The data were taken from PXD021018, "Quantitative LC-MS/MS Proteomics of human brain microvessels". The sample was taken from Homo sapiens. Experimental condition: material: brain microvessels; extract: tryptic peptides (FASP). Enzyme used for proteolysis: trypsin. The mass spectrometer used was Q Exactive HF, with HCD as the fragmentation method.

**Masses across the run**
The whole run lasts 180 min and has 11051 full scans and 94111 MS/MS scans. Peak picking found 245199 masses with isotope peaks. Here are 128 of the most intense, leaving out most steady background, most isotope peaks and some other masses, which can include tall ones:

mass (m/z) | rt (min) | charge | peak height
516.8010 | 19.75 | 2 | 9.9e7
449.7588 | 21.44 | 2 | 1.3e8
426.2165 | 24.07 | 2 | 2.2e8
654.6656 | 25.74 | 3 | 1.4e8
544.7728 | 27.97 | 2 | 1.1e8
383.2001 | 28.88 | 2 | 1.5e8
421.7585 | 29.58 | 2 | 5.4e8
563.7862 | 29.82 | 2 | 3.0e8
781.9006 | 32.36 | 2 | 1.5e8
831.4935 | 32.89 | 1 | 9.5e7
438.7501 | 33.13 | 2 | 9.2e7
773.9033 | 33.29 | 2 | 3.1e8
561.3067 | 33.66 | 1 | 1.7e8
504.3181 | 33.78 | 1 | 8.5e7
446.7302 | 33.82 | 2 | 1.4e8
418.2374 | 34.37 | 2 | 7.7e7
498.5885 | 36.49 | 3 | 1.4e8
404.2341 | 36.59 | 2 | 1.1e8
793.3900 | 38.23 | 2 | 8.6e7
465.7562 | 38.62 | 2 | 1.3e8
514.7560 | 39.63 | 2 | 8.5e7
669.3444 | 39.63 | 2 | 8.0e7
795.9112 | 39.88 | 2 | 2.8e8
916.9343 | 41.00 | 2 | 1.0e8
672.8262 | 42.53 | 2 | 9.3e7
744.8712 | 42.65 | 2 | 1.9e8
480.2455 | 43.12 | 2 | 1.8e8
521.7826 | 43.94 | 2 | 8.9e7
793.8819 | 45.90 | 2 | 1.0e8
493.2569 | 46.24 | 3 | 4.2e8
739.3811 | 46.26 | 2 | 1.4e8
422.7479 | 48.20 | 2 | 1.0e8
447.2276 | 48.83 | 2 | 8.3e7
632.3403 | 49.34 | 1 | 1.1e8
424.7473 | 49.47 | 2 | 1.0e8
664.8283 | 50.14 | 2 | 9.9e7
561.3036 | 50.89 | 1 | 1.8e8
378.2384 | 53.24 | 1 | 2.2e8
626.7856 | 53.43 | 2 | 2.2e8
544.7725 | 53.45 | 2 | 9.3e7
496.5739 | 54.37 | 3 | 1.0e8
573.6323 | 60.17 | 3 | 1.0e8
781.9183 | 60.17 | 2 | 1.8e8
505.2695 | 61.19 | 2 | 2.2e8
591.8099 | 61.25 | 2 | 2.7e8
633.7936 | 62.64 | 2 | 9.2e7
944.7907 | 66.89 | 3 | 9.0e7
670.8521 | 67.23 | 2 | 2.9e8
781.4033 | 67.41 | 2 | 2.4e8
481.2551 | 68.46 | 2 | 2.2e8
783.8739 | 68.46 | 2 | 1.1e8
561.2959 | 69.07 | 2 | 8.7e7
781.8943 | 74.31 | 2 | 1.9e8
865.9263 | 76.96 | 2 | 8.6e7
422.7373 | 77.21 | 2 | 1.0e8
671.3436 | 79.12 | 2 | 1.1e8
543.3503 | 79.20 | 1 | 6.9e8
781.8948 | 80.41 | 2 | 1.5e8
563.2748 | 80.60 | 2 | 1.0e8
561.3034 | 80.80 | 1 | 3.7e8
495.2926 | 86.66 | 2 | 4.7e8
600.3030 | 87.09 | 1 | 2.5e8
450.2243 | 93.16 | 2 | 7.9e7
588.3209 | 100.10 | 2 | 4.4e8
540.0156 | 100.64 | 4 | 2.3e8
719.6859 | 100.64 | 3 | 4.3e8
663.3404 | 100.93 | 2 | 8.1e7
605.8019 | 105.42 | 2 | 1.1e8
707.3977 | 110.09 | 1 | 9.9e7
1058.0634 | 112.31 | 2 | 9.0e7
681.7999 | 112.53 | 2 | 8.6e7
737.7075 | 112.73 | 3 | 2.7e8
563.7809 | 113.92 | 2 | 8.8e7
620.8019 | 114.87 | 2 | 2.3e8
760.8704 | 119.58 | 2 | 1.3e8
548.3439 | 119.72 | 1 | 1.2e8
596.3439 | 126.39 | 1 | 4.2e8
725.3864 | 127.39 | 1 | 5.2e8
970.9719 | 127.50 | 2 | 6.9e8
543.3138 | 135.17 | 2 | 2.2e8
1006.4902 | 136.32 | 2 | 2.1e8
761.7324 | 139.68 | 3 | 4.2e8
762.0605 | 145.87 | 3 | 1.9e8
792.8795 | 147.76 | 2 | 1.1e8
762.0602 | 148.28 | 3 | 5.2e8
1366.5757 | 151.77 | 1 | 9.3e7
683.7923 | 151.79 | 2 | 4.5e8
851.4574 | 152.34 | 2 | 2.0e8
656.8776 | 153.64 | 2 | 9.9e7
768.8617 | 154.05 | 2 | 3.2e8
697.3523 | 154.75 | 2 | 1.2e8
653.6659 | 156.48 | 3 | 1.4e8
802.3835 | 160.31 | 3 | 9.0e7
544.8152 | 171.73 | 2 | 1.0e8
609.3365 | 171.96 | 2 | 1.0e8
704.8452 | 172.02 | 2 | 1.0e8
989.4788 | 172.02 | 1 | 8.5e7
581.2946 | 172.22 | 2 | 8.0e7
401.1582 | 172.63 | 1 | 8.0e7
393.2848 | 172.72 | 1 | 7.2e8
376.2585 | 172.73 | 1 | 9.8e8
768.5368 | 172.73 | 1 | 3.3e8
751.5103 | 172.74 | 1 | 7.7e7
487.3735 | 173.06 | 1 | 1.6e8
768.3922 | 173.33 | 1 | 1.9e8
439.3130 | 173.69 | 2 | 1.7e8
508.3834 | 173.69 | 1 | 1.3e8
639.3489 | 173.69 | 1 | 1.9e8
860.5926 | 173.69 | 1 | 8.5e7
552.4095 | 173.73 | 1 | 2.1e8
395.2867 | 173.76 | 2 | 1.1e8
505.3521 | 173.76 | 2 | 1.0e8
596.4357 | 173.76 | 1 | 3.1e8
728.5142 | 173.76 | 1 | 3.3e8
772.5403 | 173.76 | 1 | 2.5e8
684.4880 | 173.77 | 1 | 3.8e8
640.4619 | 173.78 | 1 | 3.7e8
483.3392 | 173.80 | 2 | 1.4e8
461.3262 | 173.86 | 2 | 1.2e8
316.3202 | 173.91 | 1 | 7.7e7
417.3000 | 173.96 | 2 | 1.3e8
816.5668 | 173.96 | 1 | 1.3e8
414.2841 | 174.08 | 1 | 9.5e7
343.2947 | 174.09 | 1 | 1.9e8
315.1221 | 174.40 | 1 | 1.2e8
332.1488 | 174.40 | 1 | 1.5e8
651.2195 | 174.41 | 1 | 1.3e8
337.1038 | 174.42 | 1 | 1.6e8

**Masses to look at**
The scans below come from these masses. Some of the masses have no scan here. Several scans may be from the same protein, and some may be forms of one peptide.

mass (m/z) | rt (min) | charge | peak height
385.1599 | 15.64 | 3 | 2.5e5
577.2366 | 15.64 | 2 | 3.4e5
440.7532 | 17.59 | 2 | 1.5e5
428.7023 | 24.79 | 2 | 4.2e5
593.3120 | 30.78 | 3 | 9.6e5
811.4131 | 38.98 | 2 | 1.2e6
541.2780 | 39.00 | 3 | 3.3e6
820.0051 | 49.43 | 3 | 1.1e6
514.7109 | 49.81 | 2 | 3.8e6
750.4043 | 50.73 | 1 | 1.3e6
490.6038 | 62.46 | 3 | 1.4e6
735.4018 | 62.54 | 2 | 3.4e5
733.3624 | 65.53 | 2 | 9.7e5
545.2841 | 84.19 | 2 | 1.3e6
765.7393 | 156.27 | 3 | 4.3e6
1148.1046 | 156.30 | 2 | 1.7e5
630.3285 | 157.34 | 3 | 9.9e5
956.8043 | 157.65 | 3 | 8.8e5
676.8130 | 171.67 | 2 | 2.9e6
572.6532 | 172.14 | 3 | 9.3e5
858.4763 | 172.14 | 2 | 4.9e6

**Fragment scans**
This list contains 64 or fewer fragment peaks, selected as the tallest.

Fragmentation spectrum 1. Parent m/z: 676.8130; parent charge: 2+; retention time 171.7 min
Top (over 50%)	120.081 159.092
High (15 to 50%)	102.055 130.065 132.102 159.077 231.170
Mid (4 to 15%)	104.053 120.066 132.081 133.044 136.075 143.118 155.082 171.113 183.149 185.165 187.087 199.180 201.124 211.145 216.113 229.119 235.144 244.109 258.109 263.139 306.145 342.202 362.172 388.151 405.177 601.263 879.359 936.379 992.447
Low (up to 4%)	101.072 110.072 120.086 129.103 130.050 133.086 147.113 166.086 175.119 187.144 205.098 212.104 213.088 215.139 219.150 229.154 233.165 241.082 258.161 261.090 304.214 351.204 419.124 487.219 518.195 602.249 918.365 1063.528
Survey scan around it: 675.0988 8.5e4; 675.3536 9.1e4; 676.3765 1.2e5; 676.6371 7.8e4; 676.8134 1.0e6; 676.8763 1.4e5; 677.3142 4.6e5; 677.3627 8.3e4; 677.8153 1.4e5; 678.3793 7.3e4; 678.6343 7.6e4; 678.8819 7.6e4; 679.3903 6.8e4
Labelled peaks:
  132.10 y1 +L
  231.17 y2 +V
  258.11 b2 +QE
  405.18 b3 +F
  879.36 b7
  936.38 b8 +G
  241.08 b2-NH3
  388.15 b3-NH3
  487.22 b4-NH3
  601.26 b5-H2O
  602.25 b5-NH3
  918.37 b8-H2O
  101.07 a1
  216.11 int. GW-CO
  244.11 int. GW
  261.09 int. ME
  362.17 int. FVD
  102.06 E immonium
  104.05 M immonium
  120.08 F immonium
  159.09 W immonium
Best candidate: QEFVDMEGWVL, probability 0.99
Source protein: Laminin subunit alpha-5 (LAMA5, O15230)

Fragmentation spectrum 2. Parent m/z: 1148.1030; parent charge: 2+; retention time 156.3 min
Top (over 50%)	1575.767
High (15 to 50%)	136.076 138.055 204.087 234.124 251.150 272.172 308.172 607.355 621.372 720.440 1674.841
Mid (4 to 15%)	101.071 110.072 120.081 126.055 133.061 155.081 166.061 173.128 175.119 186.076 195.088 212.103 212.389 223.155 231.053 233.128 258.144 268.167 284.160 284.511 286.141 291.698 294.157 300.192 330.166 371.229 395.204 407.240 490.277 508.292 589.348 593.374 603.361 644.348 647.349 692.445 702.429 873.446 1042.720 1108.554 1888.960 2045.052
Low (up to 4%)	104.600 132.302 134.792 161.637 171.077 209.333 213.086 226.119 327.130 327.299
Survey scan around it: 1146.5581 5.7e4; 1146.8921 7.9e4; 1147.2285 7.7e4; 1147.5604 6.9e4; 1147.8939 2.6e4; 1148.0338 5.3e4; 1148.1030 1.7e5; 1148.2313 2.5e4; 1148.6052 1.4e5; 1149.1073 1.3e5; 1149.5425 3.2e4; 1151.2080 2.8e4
Labelled peaks:
  175.12 y1 +R
  272.17 y2 +P
  647.35 y5 +FVE
  873.45 y7 +PE
  1575.77 y13
  1674.84 y14 +V
  1888.96 y16 +TL
  2045.05 y18 +GV
  251.15 b2 +LH
  308.17 b3 +G
  407.24 b4 +V
  508.29 b5 +T
  621.37 b6 +L
  720.44 b7 +V
  490.28 b5-H2O
  603.36 b6-H2O
  702.43 b7-H2O
  223.16 a2
  593.37 a6
  692.45 a7
  195.09 int. HG
  258.14 int. GVT
  294.16 int. HGV
  371.23 int. GVTL
  395.20 int. HGVT
  110.07 H immonium
  120.08 F immonium
Best candidate: LHGVTLVPIEEFSPEFVEPR, probability 0.99
Source protein: Laminin subunit alpha-5 (LAMA5, O15230)

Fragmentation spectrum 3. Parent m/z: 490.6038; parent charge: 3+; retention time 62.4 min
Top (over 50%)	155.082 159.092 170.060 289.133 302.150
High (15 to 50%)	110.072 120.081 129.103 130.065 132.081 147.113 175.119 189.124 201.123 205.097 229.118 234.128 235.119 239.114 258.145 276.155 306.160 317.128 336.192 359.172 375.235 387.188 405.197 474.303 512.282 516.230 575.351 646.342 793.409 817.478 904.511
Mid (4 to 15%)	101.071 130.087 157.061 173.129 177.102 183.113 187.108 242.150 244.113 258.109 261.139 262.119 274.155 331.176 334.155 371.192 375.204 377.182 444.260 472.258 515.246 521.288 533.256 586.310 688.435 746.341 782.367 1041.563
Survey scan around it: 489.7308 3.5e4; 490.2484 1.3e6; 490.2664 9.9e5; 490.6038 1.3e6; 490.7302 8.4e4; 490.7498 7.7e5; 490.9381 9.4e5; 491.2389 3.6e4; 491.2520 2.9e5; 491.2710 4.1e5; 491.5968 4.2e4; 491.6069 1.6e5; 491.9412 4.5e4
Labelled peaks:
  175.12 y1 +R
  375.24 y3 +TV
  474.30 y4 +V
  575.35 y5 +T
  688.44 y6 +L
  817.48 y7 +E
  904.51 y8 +S
  1041.56 y9 +H
  521.29 y9++
  229.12 b2 +LD
  782.37 b7
  512.28 y9-H2O++
  201.12 a2
  110.07 H immonium
Best candidate: LDVTHSELTVTVR, probability 0.99
Source protein: Laminin subunit alpha-5 (LAMA5, O15230)

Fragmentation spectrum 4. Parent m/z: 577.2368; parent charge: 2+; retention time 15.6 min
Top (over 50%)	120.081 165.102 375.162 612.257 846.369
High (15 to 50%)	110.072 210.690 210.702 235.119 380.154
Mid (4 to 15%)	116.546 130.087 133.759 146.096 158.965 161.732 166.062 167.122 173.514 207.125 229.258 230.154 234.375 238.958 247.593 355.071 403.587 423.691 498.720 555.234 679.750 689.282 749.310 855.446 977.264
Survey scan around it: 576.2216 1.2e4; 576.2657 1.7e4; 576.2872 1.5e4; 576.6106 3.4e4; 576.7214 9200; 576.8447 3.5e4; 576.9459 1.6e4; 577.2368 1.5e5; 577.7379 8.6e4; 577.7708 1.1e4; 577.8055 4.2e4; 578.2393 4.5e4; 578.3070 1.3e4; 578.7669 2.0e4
Labelled peaks:
  555.23 y4
  612.26 y5 +G
  749.31 y6 +H
  375.16 y6++
  846.37 y7 +P
  423.69 y7++
  207.13 int. PH-CO
  235.12 int. PH
  110.07 H immonium
  120.08 F immonium
Best candidate: FC[Carbamidomethyl]PHGYGC[Carbamidomethyl]R, probability 0.98
Source protein: Laminin subunit alpha-5 (LAMA5, O15230)

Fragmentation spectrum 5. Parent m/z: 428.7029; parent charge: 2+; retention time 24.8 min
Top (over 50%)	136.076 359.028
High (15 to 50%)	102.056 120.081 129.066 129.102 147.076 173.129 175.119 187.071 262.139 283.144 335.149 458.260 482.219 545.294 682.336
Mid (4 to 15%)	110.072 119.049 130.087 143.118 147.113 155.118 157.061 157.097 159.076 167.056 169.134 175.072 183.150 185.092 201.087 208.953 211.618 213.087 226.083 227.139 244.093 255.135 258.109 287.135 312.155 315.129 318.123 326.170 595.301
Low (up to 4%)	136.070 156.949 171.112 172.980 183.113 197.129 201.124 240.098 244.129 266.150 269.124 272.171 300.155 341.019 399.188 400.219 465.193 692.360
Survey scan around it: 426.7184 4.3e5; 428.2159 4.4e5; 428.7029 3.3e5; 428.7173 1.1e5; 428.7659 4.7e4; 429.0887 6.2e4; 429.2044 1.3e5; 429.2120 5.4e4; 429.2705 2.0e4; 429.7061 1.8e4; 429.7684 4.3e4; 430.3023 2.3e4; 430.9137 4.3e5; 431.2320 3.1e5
Labelled peaks:
  175.12 y1 +R
  335.15 y2 +C[Carbamidomethyl]
  482.22 y3 +F
  595.30 y4 +L
  682.34 y5 +S
  175.07 b2 +SS
  318.12 y2-NH3
  465.19 y3-NH3
  157.06 b2-H2O
  244.09 b3-H2O
  147.08 a2
  120.08 F immonium
Best candidate: SSSLFC[Carbamidomethyl]R, probability 0.99
Source protein: Laminin subunit alpha-5 (LAMA5, O15230)

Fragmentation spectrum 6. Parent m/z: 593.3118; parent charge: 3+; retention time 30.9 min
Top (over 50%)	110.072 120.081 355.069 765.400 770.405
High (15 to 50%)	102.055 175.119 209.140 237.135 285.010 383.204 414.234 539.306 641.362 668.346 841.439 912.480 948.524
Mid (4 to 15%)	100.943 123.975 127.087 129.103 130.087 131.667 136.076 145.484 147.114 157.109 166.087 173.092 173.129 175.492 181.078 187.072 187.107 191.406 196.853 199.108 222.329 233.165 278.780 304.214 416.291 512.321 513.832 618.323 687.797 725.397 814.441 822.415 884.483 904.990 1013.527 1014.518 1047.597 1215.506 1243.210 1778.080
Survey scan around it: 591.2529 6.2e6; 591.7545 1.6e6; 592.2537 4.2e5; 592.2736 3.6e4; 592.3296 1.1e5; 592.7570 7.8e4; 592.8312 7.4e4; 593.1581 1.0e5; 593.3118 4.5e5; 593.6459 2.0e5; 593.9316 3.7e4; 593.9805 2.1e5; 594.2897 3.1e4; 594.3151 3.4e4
Labelled peaks:
  175.12 y1 +R
  539.31 y5
  668.35 y6 +E
  765.40 y7 +P
  383.20 y7++
  512.32 b4
  641.36 b5 +E
  770.41 b6 +E
  841.44 b7 +A
  912.48 b8 +A
  1013.53 b9 +T
  157.11 y1-H2O
  127.09 b2-NH3++
  884.48 a8
  173.09 int. AT
  187.07 int. EG
  199.11 int. TP
  102.06 E immonium
  110.07 H immonium
Best candidate: RLELEEAATPEGHAVR, probability 0.99
Source protein: Laminin subunit alpha-5 (LAMA5, O15230)

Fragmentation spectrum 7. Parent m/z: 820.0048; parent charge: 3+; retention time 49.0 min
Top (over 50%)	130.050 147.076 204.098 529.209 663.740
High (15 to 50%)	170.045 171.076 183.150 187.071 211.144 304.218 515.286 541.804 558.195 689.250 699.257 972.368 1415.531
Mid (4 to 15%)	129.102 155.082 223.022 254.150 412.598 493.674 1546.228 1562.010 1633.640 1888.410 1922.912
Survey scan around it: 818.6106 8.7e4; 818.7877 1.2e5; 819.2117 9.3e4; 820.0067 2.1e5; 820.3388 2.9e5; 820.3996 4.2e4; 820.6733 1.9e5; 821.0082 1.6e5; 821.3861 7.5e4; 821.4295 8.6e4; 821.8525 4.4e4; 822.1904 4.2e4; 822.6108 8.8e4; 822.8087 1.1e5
Labelled peaks:
  147.08 y1 +Q
  204.10 y2 +G
  515.29 y5 +PLT
  689.25 b5
  493.67 b7++ +C[Carbamidomethyl]H
  558.20 b8++ +E
  1415.53 b12
  972.37 b17++
  130.05 y1-NH3
  187.07 y2-NH3
  663.74 b11-H2O++
  699.26 b12-H2O++
  155.08 int. PG
  183.15 int. PL-CO
  211.14 int. PL
  254.15 int. PGV
  529.21 int. PGVC[Carbamidomethyl]D
Best candidate: C[Carbamidomethyl]RPC[Carbamidomethyl]DC[Carbamidomethyl]HEAGTAPGVC[Carbamidomethyl]DPLTGQ, probability 0.90
Source protein: Laminin subunit alpha-5 (LAMA5, O15230)

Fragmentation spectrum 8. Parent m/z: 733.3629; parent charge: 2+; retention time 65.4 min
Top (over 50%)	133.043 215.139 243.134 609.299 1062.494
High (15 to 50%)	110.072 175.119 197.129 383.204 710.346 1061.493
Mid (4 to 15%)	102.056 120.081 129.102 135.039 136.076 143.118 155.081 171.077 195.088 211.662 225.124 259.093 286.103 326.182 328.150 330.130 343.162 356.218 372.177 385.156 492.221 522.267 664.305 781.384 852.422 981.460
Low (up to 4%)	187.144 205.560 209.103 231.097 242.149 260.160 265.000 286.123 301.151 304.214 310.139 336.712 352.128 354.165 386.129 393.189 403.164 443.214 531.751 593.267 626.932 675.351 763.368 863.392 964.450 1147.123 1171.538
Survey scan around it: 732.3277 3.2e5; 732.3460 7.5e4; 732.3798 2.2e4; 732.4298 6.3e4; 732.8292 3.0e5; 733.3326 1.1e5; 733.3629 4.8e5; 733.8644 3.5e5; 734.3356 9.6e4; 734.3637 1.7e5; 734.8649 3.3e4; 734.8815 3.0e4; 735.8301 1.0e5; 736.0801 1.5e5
Labelled peaks:
  326.18 y3 +HAV
  383.20 y4 +G
  609.30 y6 +PE
  710.35 y7 +T
  781.38 y8 +A
  852.42 y9 +A
  981.46 y10 +E
  243.13 b2 +LE
  356.22 b3 +L
  763.37 y8-H2O
  225.12 b2-H2O
  215.14 a2
  195.09 int. GH
  209.10 int. HA
  231.10 int. EE-CO
  259.09 int. EE
  310.14 int. TPE-H2O
  328.15 int. TPE
  330.13 int. EEA
  354.17 int. ELE-H2O
  372.18 int. ELE
  443.21 int. LEEA
  492.22 int. PEGHA
  102.06 E immonium
  110.07 H immonium
Best candidate: LELEEAATPEGHAV, probability 0.99
Source protein: Laminin subunit alpha-5 (LAMA5, O15230)

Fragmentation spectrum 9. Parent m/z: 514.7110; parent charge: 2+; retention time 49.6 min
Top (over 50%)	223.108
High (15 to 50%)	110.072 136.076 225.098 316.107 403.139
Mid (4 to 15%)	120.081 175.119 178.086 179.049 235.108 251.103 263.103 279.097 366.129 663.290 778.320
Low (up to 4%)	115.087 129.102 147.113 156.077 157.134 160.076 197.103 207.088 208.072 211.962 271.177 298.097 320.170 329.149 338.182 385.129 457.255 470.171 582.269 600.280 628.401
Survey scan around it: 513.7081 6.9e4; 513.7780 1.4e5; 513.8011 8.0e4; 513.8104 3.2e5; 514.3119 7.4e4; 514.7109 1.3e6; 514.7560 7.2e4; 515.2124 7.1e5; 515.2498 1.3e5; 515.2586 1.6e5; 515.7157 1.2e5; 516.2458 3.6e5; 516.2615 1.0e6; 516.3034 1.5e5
Labelled peaks:
  179.05 y1 +C[Carbamidomethyl]
  316.11 y2 +H
  403.14 y3 +S
  663.29 y5 +FI
  778.32 y6 +D
  251.10 b2 +SY
  366.13 b3 +D
  298.10 y2-H2O
  385.13 y3-H2O
  223.11 a2
  197.10 int. SH-CO
  207.09 int. SH-H2O
  225.10 int. SH
  235.11 int. DF-CO
  263.10 int. DF
  279.10 int. YD
  320.17 int. ISH-H2O
  338.18 int. ISH
  110.07 H immonium
  120.08 F immonium
  136.08 Y immonium
Best candidate: SYDFISHC[Carbamidomethyl], probability 0.98
Source protein: Laminin subunit alpha-5 (LAMA5, O15230)

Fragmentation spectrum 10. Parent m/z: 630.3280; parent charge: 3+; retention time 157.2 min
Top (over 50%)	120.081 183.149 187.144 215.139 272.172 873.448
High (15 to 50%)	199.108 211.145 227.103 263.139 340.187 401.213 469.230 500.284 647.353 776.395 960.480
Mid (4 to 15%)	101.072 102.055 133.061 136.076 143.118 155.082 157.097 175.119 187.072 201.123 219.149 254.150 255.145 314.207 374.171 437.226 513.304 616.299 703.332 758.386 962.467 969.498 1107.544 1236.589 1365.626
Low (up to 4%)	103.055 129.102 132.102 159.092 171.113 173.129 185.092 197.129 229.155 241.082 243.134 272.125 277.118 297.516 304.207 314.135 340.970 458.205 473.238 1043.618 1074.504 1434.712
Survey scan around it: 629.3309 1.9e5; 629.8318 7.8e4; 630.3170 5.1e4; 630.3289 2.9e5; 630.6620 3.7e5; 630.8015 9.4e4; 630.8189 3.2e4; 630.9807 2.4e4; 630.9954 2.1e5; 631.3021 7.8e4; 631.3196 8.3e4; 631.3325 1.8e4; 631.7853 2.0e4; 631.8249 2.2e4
Compared with scan 2, the neutral mass is about 406.23 Da lighter. Shared peaks include scan 2's y1, y2, y5 and y7. Moved by the same mass: scan 2's b6 to 215.14 (b2 here), b7 to 314.21 (b3 here).
Labelled peaks:
  175.12 y1 +R
  272.17 y2 +P
  401.21 y3 +E
  500.28 y4 +V
  647.35 y5 +F
  776.40 y6 +E
  873.45 y7 +P
  437.23 y7++
  960.48 y8 +S
  1107.54 y9 +F
  1236.59 y10 +E
  1365.63 y11 +E
  215.14 b2 +TL
  314.21 b3 +V
  255.15 y2-NH3
  758.39 y6-H2O
  197.13 b2-H2O
  187.14 a2
  157.10 int. SP-CO
  183.15 int. PI-CO
  185.09 int. SP
  199.11 int. PE-CO
  211.15 int. PI
  227.10 int. PE
  243.13 int. IE
  277.12 int. EF
  314.14 int. SPE
  340.19 int. PIE
  374.17 int. PEF
  469.23 int. PIEE
  473.24 int. PEFV
  616.30 int. PIEEF
  703.33 int. PIEEFS
  102.06 E immonium
  120.08 F immonium
Best candidate: TLVPIEEFSPEFVEPR, probability 0.99
Source protein: Laminin subunit alpha-5 (LAMA5, O15230)

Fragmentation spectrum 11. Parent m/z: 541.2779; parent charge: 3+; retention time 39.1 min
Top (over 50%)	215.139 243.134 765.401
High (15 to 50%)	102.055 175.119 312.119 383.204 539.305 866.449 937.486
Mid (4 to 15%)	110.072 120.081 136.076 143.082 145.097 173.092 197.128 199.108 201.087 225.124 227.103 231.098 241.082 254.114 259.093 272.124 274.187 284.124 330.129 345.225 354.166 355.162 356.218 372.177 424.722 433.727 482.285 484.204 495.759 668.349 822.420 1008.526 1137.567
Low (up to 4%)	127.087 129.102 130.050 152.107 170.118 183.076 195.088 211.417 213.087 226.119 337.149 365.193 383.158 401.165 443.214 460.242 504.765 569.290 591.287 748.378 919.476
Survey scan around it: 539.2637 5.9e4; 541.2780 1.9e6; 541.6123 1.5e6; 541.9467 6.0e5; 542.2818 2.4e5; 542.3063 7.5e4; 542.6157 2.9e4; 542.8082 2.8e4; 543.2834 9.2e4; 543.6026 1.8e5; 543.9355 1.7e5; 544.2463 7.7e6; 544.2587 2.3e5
Against scan 8, the neutral mass is about 156.10 Da heavier. The peaks in common include that scan's b2 and b3. Shifted by that mass: scan 8's y3 to 482.29 (y4 here), y4 to 539.31 (y5 here), y6 to 765.40 (y7 here), y7 to 866.45 (y8 here), y8 to 937.49 (y9 here).
Labelled peaks:
  175.12 y1 +R
  274.19 y2 +V
  345.23 y3 +A
  482.29 y4 +H
  539.31 y5 +G
  668.35 y6 +E
  765.40 y7 +P
  383.20 y7++
  866.45 y8 +T
  433.73 y8++
  937.49 y9 +A
  1008.53 y10 +A
  504.77 y10++
  1137.57 y11 +E
  569.29 y11++
  243.13 b2 +LE
  356.22 b3 +L
  748.38 y7-NH3
  424.72 y8-H2O++
  919.48 y9-H2O
  460.24 y9-H2O++
  495.76 y10-H2O++
  225.12 b2-H2O
  215.14 a2
  143.08 int. AA
  145.10 int. AT-CO
  173.09 int. AT
  183.08 int. EA-H2O
  195.09 int. GH
  199.11 int. TP
  201.09 int. EA
  227.10 int. PE
  231.10 int. EE-CO
  241.08 int. EE-H2O
  254.11 int. EAA-H2O
  259.09 int. EE
  272.12 int. EAA
  284.12 int. PEG
  312.12 int. EEA-H2O
  330.13 int. EEA
  354.17 int. ELE-H2O
  365.19 int. GHAV
  372.18 int. ELE
  401.17 int. EEAA
  443.21 int. LEEA
  591.29 int. PEGHAV
  102.06 E immonium
  110.07 H immonium
Best candidate: LELEEAATPEGHAVR, probability 0.99
Source protein: Laminin subunit alpha-5 (LAMA5, O15230)

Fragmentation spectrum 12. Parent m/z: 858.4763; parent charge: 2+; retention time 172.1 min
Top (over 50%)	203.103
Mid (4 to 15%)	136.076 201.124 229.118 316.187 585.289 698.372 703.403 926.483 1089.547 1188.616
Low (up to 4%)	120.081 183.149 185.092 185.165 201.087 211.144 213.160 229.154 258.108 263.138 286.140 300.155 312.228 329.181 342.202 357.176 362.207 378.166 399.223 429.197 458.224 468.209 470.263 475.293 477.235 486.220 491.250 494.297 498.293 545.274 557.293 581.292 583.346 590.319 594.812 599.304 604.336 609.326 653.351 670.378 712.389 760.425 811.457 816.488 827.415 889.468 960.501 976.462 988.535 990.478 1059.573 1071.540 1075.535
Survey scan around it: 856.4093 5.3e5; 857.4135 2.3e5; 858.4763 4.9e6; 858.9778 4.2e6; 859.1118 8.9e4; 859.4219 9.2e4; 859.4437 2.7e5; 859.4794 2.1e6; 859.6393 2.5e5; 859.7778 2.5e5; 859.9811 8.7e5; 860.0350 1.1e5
Labelled peaks:
  203.10 y2 +PS
  316.19 y3 +L
  229.12 b2 +VE
  300.16 b3 +A
  429.20 b4 +E
  486.22 b5 +G
  585.29 b6 +V
  698.37 b7 +L
  811.46 b8 +L
  926.48 b9 +D
  1089.55 b10 +Y
  1188.62 b11 +V
  185.09 y2-H2O
  468.21 b5-H2O
  1071.54 b10-H2O
  201.12 a2
  458.22 a5
  557.29 a6
  670.38 a7
  183.15 int. LP-CO
  185.17 int. VL-CO
  201.09 int. EA
  211.14 int. LP
  213.16 int. VL
  258.11 int. AEG
  263.14 int. YV
  286.14 int. EGV
  312.23 int. VVL
  342.20 int. LLD
  357.18 int. AEGV
  362.21 int. YVV
  378.17 int. DYV
  399.22 int. EGVL
  475.29 int. YVVL
  477.24 int. DYVV
  491.25 int. LDYV
  136.08 Y immonium
Best candidate: VEAEGVLLDYVVLLPS, probability 0.99
Source protein: Laminin subunit alpha-5 (LAMA5, O15230)

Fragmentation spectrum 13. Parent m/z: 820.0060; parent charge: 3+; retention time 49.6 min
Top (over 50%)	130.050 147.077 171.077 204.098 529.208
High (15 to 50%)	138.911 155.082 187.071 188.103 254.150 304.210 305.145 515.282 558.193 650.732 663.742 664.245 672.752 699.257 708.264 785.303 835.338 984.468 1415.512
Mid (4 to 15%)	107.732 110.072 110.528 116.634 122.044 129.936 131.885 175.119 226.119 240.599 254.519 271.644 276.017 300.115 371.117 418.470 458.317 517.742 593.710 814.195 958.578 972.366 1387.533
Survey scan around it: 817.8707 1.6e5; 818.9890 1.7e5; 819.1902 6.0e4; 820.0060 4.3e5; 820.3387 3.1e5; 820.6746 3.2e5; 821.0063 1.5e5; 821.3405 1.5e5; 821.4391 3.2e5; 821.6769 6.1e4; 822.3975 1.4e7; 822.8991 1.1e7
Same precursor as scan 7. Shared peaks include scan 7's b8++, b12, b17++, y1, y2 and y5.
Labelled peaks:
  147.08 y1 +Q
  204.10 y2 +G
  305.15 y3 +T
  515.28 y5 +PL
  558.19 b8++
  593.71 b9++ +A
  672.75 b11++ +GT
  1415.51 b12 +A
  708.26 b12++
  785.30 b14++ +PG
  972.37 b17++ +VC[Carbamidomethyl]D
  130.05 y1-NH3
  187.07 y2-NH3
  300.12 b2-NH3
  663.74 b11-H2O++
  699.26 b12-H2O++
  1387.53 a12
  155.08 int. PG
  226.12 int. APG
  254.15 int. PGV
  529.21 int. PGVC[Carbamidomethyl]D
  110.07 H immonium
  664.25 b11-H2O++ M+1
Best candidate: C[Carbamidomethyl]RPC[Carbamidomethyl]DC[Carbamidomethyl]HEAGTAPGVC[Carbamidomethyl]DPLTGQ, probability 0.90
Source protein: Laminin subunit alpha-5 (LAMA5, O15230)

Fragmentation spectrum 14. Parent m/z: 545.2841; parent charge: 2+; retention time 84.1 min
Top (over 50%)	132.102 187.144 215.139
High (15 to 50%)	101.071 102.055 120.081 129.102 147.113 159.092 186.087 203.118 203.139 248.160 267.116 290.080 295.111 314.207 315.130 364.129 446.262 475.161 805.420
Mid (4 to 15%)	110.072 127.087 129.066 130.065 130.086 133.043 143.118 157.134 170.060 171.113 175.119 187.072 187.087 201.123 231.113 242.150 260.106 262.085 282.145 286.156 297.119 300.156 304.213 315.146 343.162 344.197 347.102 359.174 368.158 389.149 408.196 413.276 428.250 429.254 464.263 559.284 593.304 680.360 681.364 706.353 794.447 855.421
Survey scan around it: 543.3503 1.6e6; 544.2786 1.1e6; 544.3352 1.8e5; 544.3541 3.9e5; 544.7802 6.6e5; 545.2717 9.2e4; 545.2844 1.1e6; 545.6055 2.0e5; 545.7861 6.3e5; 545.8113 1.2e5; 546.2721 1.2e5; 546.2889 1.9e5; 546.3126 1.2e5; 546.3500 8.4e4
Labelled peaks:
  132.10 y1 +L
  203.14 y2 +A
  215.14 b2 +TL
  314.21 b3 +V
  413.28 b4 +V
  187.14 a2
  297.12 int. EGQ-H2O
  315.13 int. EGQ
  347.10 int. C[Carbamidomethyl]EG
  359.17 int. VVC[Carbamidomethyl]
  389.15 int. VC[Carbamidomethyl]E
  475.16 int. C[Carbamidomethyl]EGQ
  101.07 Q immonium
  102.06 E immonium
  133.04 C(cam) immonium
Best candidate: TLVVC[Carbamidomethyl]EGQAL, probability 0.99
Source protein: Laminin subunit alpha-5 (LAMA5, O15230)

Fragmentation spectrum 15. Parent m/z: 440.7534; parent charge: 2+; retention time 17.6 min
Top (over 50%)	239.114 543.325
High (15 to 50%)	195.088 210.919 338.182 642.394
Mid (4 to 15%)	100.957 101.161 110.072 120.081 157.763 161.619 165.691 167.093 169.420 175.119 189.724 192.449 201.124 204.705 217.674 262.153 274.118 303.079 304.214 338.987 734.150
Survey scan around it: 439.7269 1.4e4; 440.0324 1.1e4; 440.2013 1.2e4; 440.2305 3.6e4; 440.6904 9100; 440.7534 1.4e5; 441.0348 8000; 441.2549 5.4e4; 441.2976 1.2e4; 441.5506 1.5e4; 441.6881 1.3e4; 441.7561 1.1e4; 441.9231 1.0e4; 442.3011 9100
Labelled peaks:
  175.12 y1 +R
  543.33 y5
  642.39 y6 +V
  239.11 b2 +TH
  338.18 b3 +V
  110.07 H immonium
Best candidate: THVPTLGR, probability 0.55
Source protein: Laminin subunit alpha-5 (LAMA5, O15230), if the peptide is right

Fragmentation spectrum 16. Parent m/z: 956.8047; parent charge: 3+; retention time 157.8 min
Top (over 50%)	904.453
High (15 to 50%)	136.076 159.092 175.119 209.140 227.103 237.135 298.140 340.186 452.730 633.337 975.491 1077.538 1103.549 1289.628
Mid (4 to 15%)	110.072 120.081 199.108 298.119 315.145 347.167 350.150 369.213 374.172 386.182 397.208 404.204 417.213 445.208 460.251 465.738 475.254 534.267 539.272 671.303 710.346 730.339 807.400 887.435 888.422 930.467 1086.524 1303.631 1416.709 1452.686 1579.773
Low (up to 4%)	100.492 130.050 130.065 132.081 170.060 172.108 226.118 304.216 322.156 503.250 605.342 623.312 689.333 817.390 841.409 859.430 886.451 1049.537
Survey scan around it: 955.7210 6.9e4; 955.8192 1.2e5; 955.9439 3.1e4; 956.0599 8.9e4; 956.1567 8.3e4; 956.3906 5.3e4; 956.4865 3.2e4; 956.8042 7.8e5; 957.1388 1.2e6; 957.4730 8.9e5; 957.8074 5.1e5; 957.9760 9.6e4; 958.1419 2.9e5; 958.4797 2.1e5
Labelled peaks:
  175.12 y1 +R
  347.17 y3 +GD
  460.25 y4 +L
  623.31 y5 +Y
  710.35 y6 +S
  807.40 y7 +P
  404.20 y7++
  904.45 y8 +P
  452.73 y8++
  975.49 y9 +A
  1103.55 y10 +Q
  1289.63 y11 +W
  1452.69 y12 +Y
  237.14 b2 +HV
  534.27 b5 +PEA
  633.34 b6 +V
  859.43 b8 +PE
  930.47 b9 +A
  465.74 b9++
  1077.54 b10 +F
  539.27 b10++
  1303.63 b12 +PE
  1416.71 b13 +L
  1579.77 b14 +Y
  886.45 y8-H2O
  1086.52 y10-NH3
  209.14 a2
  605.34 a6
  1049.54 a10
  199.11 int. PE-CO
  227.10 int. PE
  298.14 int. PEA
  315.15 int. WQ
  322.16 int. YW-CO
  340.19 int. PEL
  350.15 int. YW
  374.17 int. FPE
  386.18 int. WQA
  397.21 int. VPEA
  445.21 int. PEAF
  503.25 int. PELY
  671.30 int. PEAFPE
  689.33 int. PELYW
  817.39 int. PELYWQ
  110.07 H immonium
  120.08 F immonium
  136.08 Y immonium
  159.09 W immonium
Best candidate: HVPEAVPEAFPELYWQAPPSYLGDR, probability 0.99
Source protein: Laminin subunit alpha-5 (LAMA5, O15230)

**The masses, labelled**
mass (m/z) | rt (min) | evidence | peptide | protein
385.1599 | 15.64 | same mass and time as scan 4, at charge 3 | FC[Carbamidomethyl]PHGYGC[Carbamidomethyl]R | LAMA5
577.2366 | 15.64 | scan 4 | FC[Carbamidomethyl]PHGYGC[Carbamidomethyl]R | LAMA5
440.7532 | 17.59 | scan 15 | THVPTLGR (uncertain) | LAMA5, if the peptide is right
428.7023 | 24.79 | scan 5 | SSSLFC[Carbamidomethyl]R | LAMA5
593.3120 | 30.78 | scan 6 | RLELEEAATPEGHAVR | LAMA5
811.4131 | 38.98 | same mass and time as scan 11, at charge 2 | LELEEAATPEGHAVR | LAMA5
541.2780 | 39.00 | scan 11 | LELEEAATPEGHAVR | LAMA5
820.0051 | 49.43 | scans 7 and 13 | C[Carbamidomethyl]RPC[Carbamidomethyl]DC[Carbamidomethyl]HEAGTAPGVC[Carbamidomethyl]DPLTGQ | LAMA5
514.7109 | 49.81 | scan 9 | SYDFISHC[Carbamidomethyl] | LAMA5
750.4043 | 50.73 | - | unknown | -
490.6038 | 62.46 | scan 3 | LDVTHSELTVTVR | LAMA5
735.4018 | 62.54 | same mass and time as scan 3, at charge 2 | LDVTHSELTVTVR | LAMA5
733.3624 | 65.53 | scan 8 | LELEEAATPEGHAV | LAMA5
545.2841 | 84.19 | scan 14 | TLVVC[Carbamidomethyl]EGQAL | LAMA5
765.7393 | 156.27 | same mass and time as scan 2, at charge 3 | LHGVTLVPIEEFSPEFVEPR | LAMA5
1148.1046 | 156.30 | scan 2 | LHGVTLVPIEEFSPEFVEPR | LAMA5
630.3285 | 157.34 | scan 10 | TLVPIEEFSPEFVEPR | LAMA5
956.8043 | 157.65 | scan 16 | HVPEAVPEAFPELYWQAPPSYLGDR | LAMA5
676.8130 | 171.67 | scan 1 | QEFVDMEGWVL | LAMA5
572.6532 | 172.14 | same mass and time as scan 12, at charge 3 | VEAEGVLLDYVVLLPS | LAMA5
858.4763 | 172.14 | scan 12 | VEAEGVLLDYVVLLPS | LAMA5

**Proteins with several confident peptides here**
- Scans 1, 2, 3, 4, 5, 6, 7, 8, 9, 10, 11, 12, 13, 14 and 16: 14 peptides of Laminin subunit alpha-5 (LAMA5, O15230). These scans cover residues 875-890, 1000-1015, 1184-1203, 1333-1364, 1397-1404, 1415-1421, 1574-1595, 1645-1655 and 1680-1704 of its 3695 residues. Scan 15 may belong here too.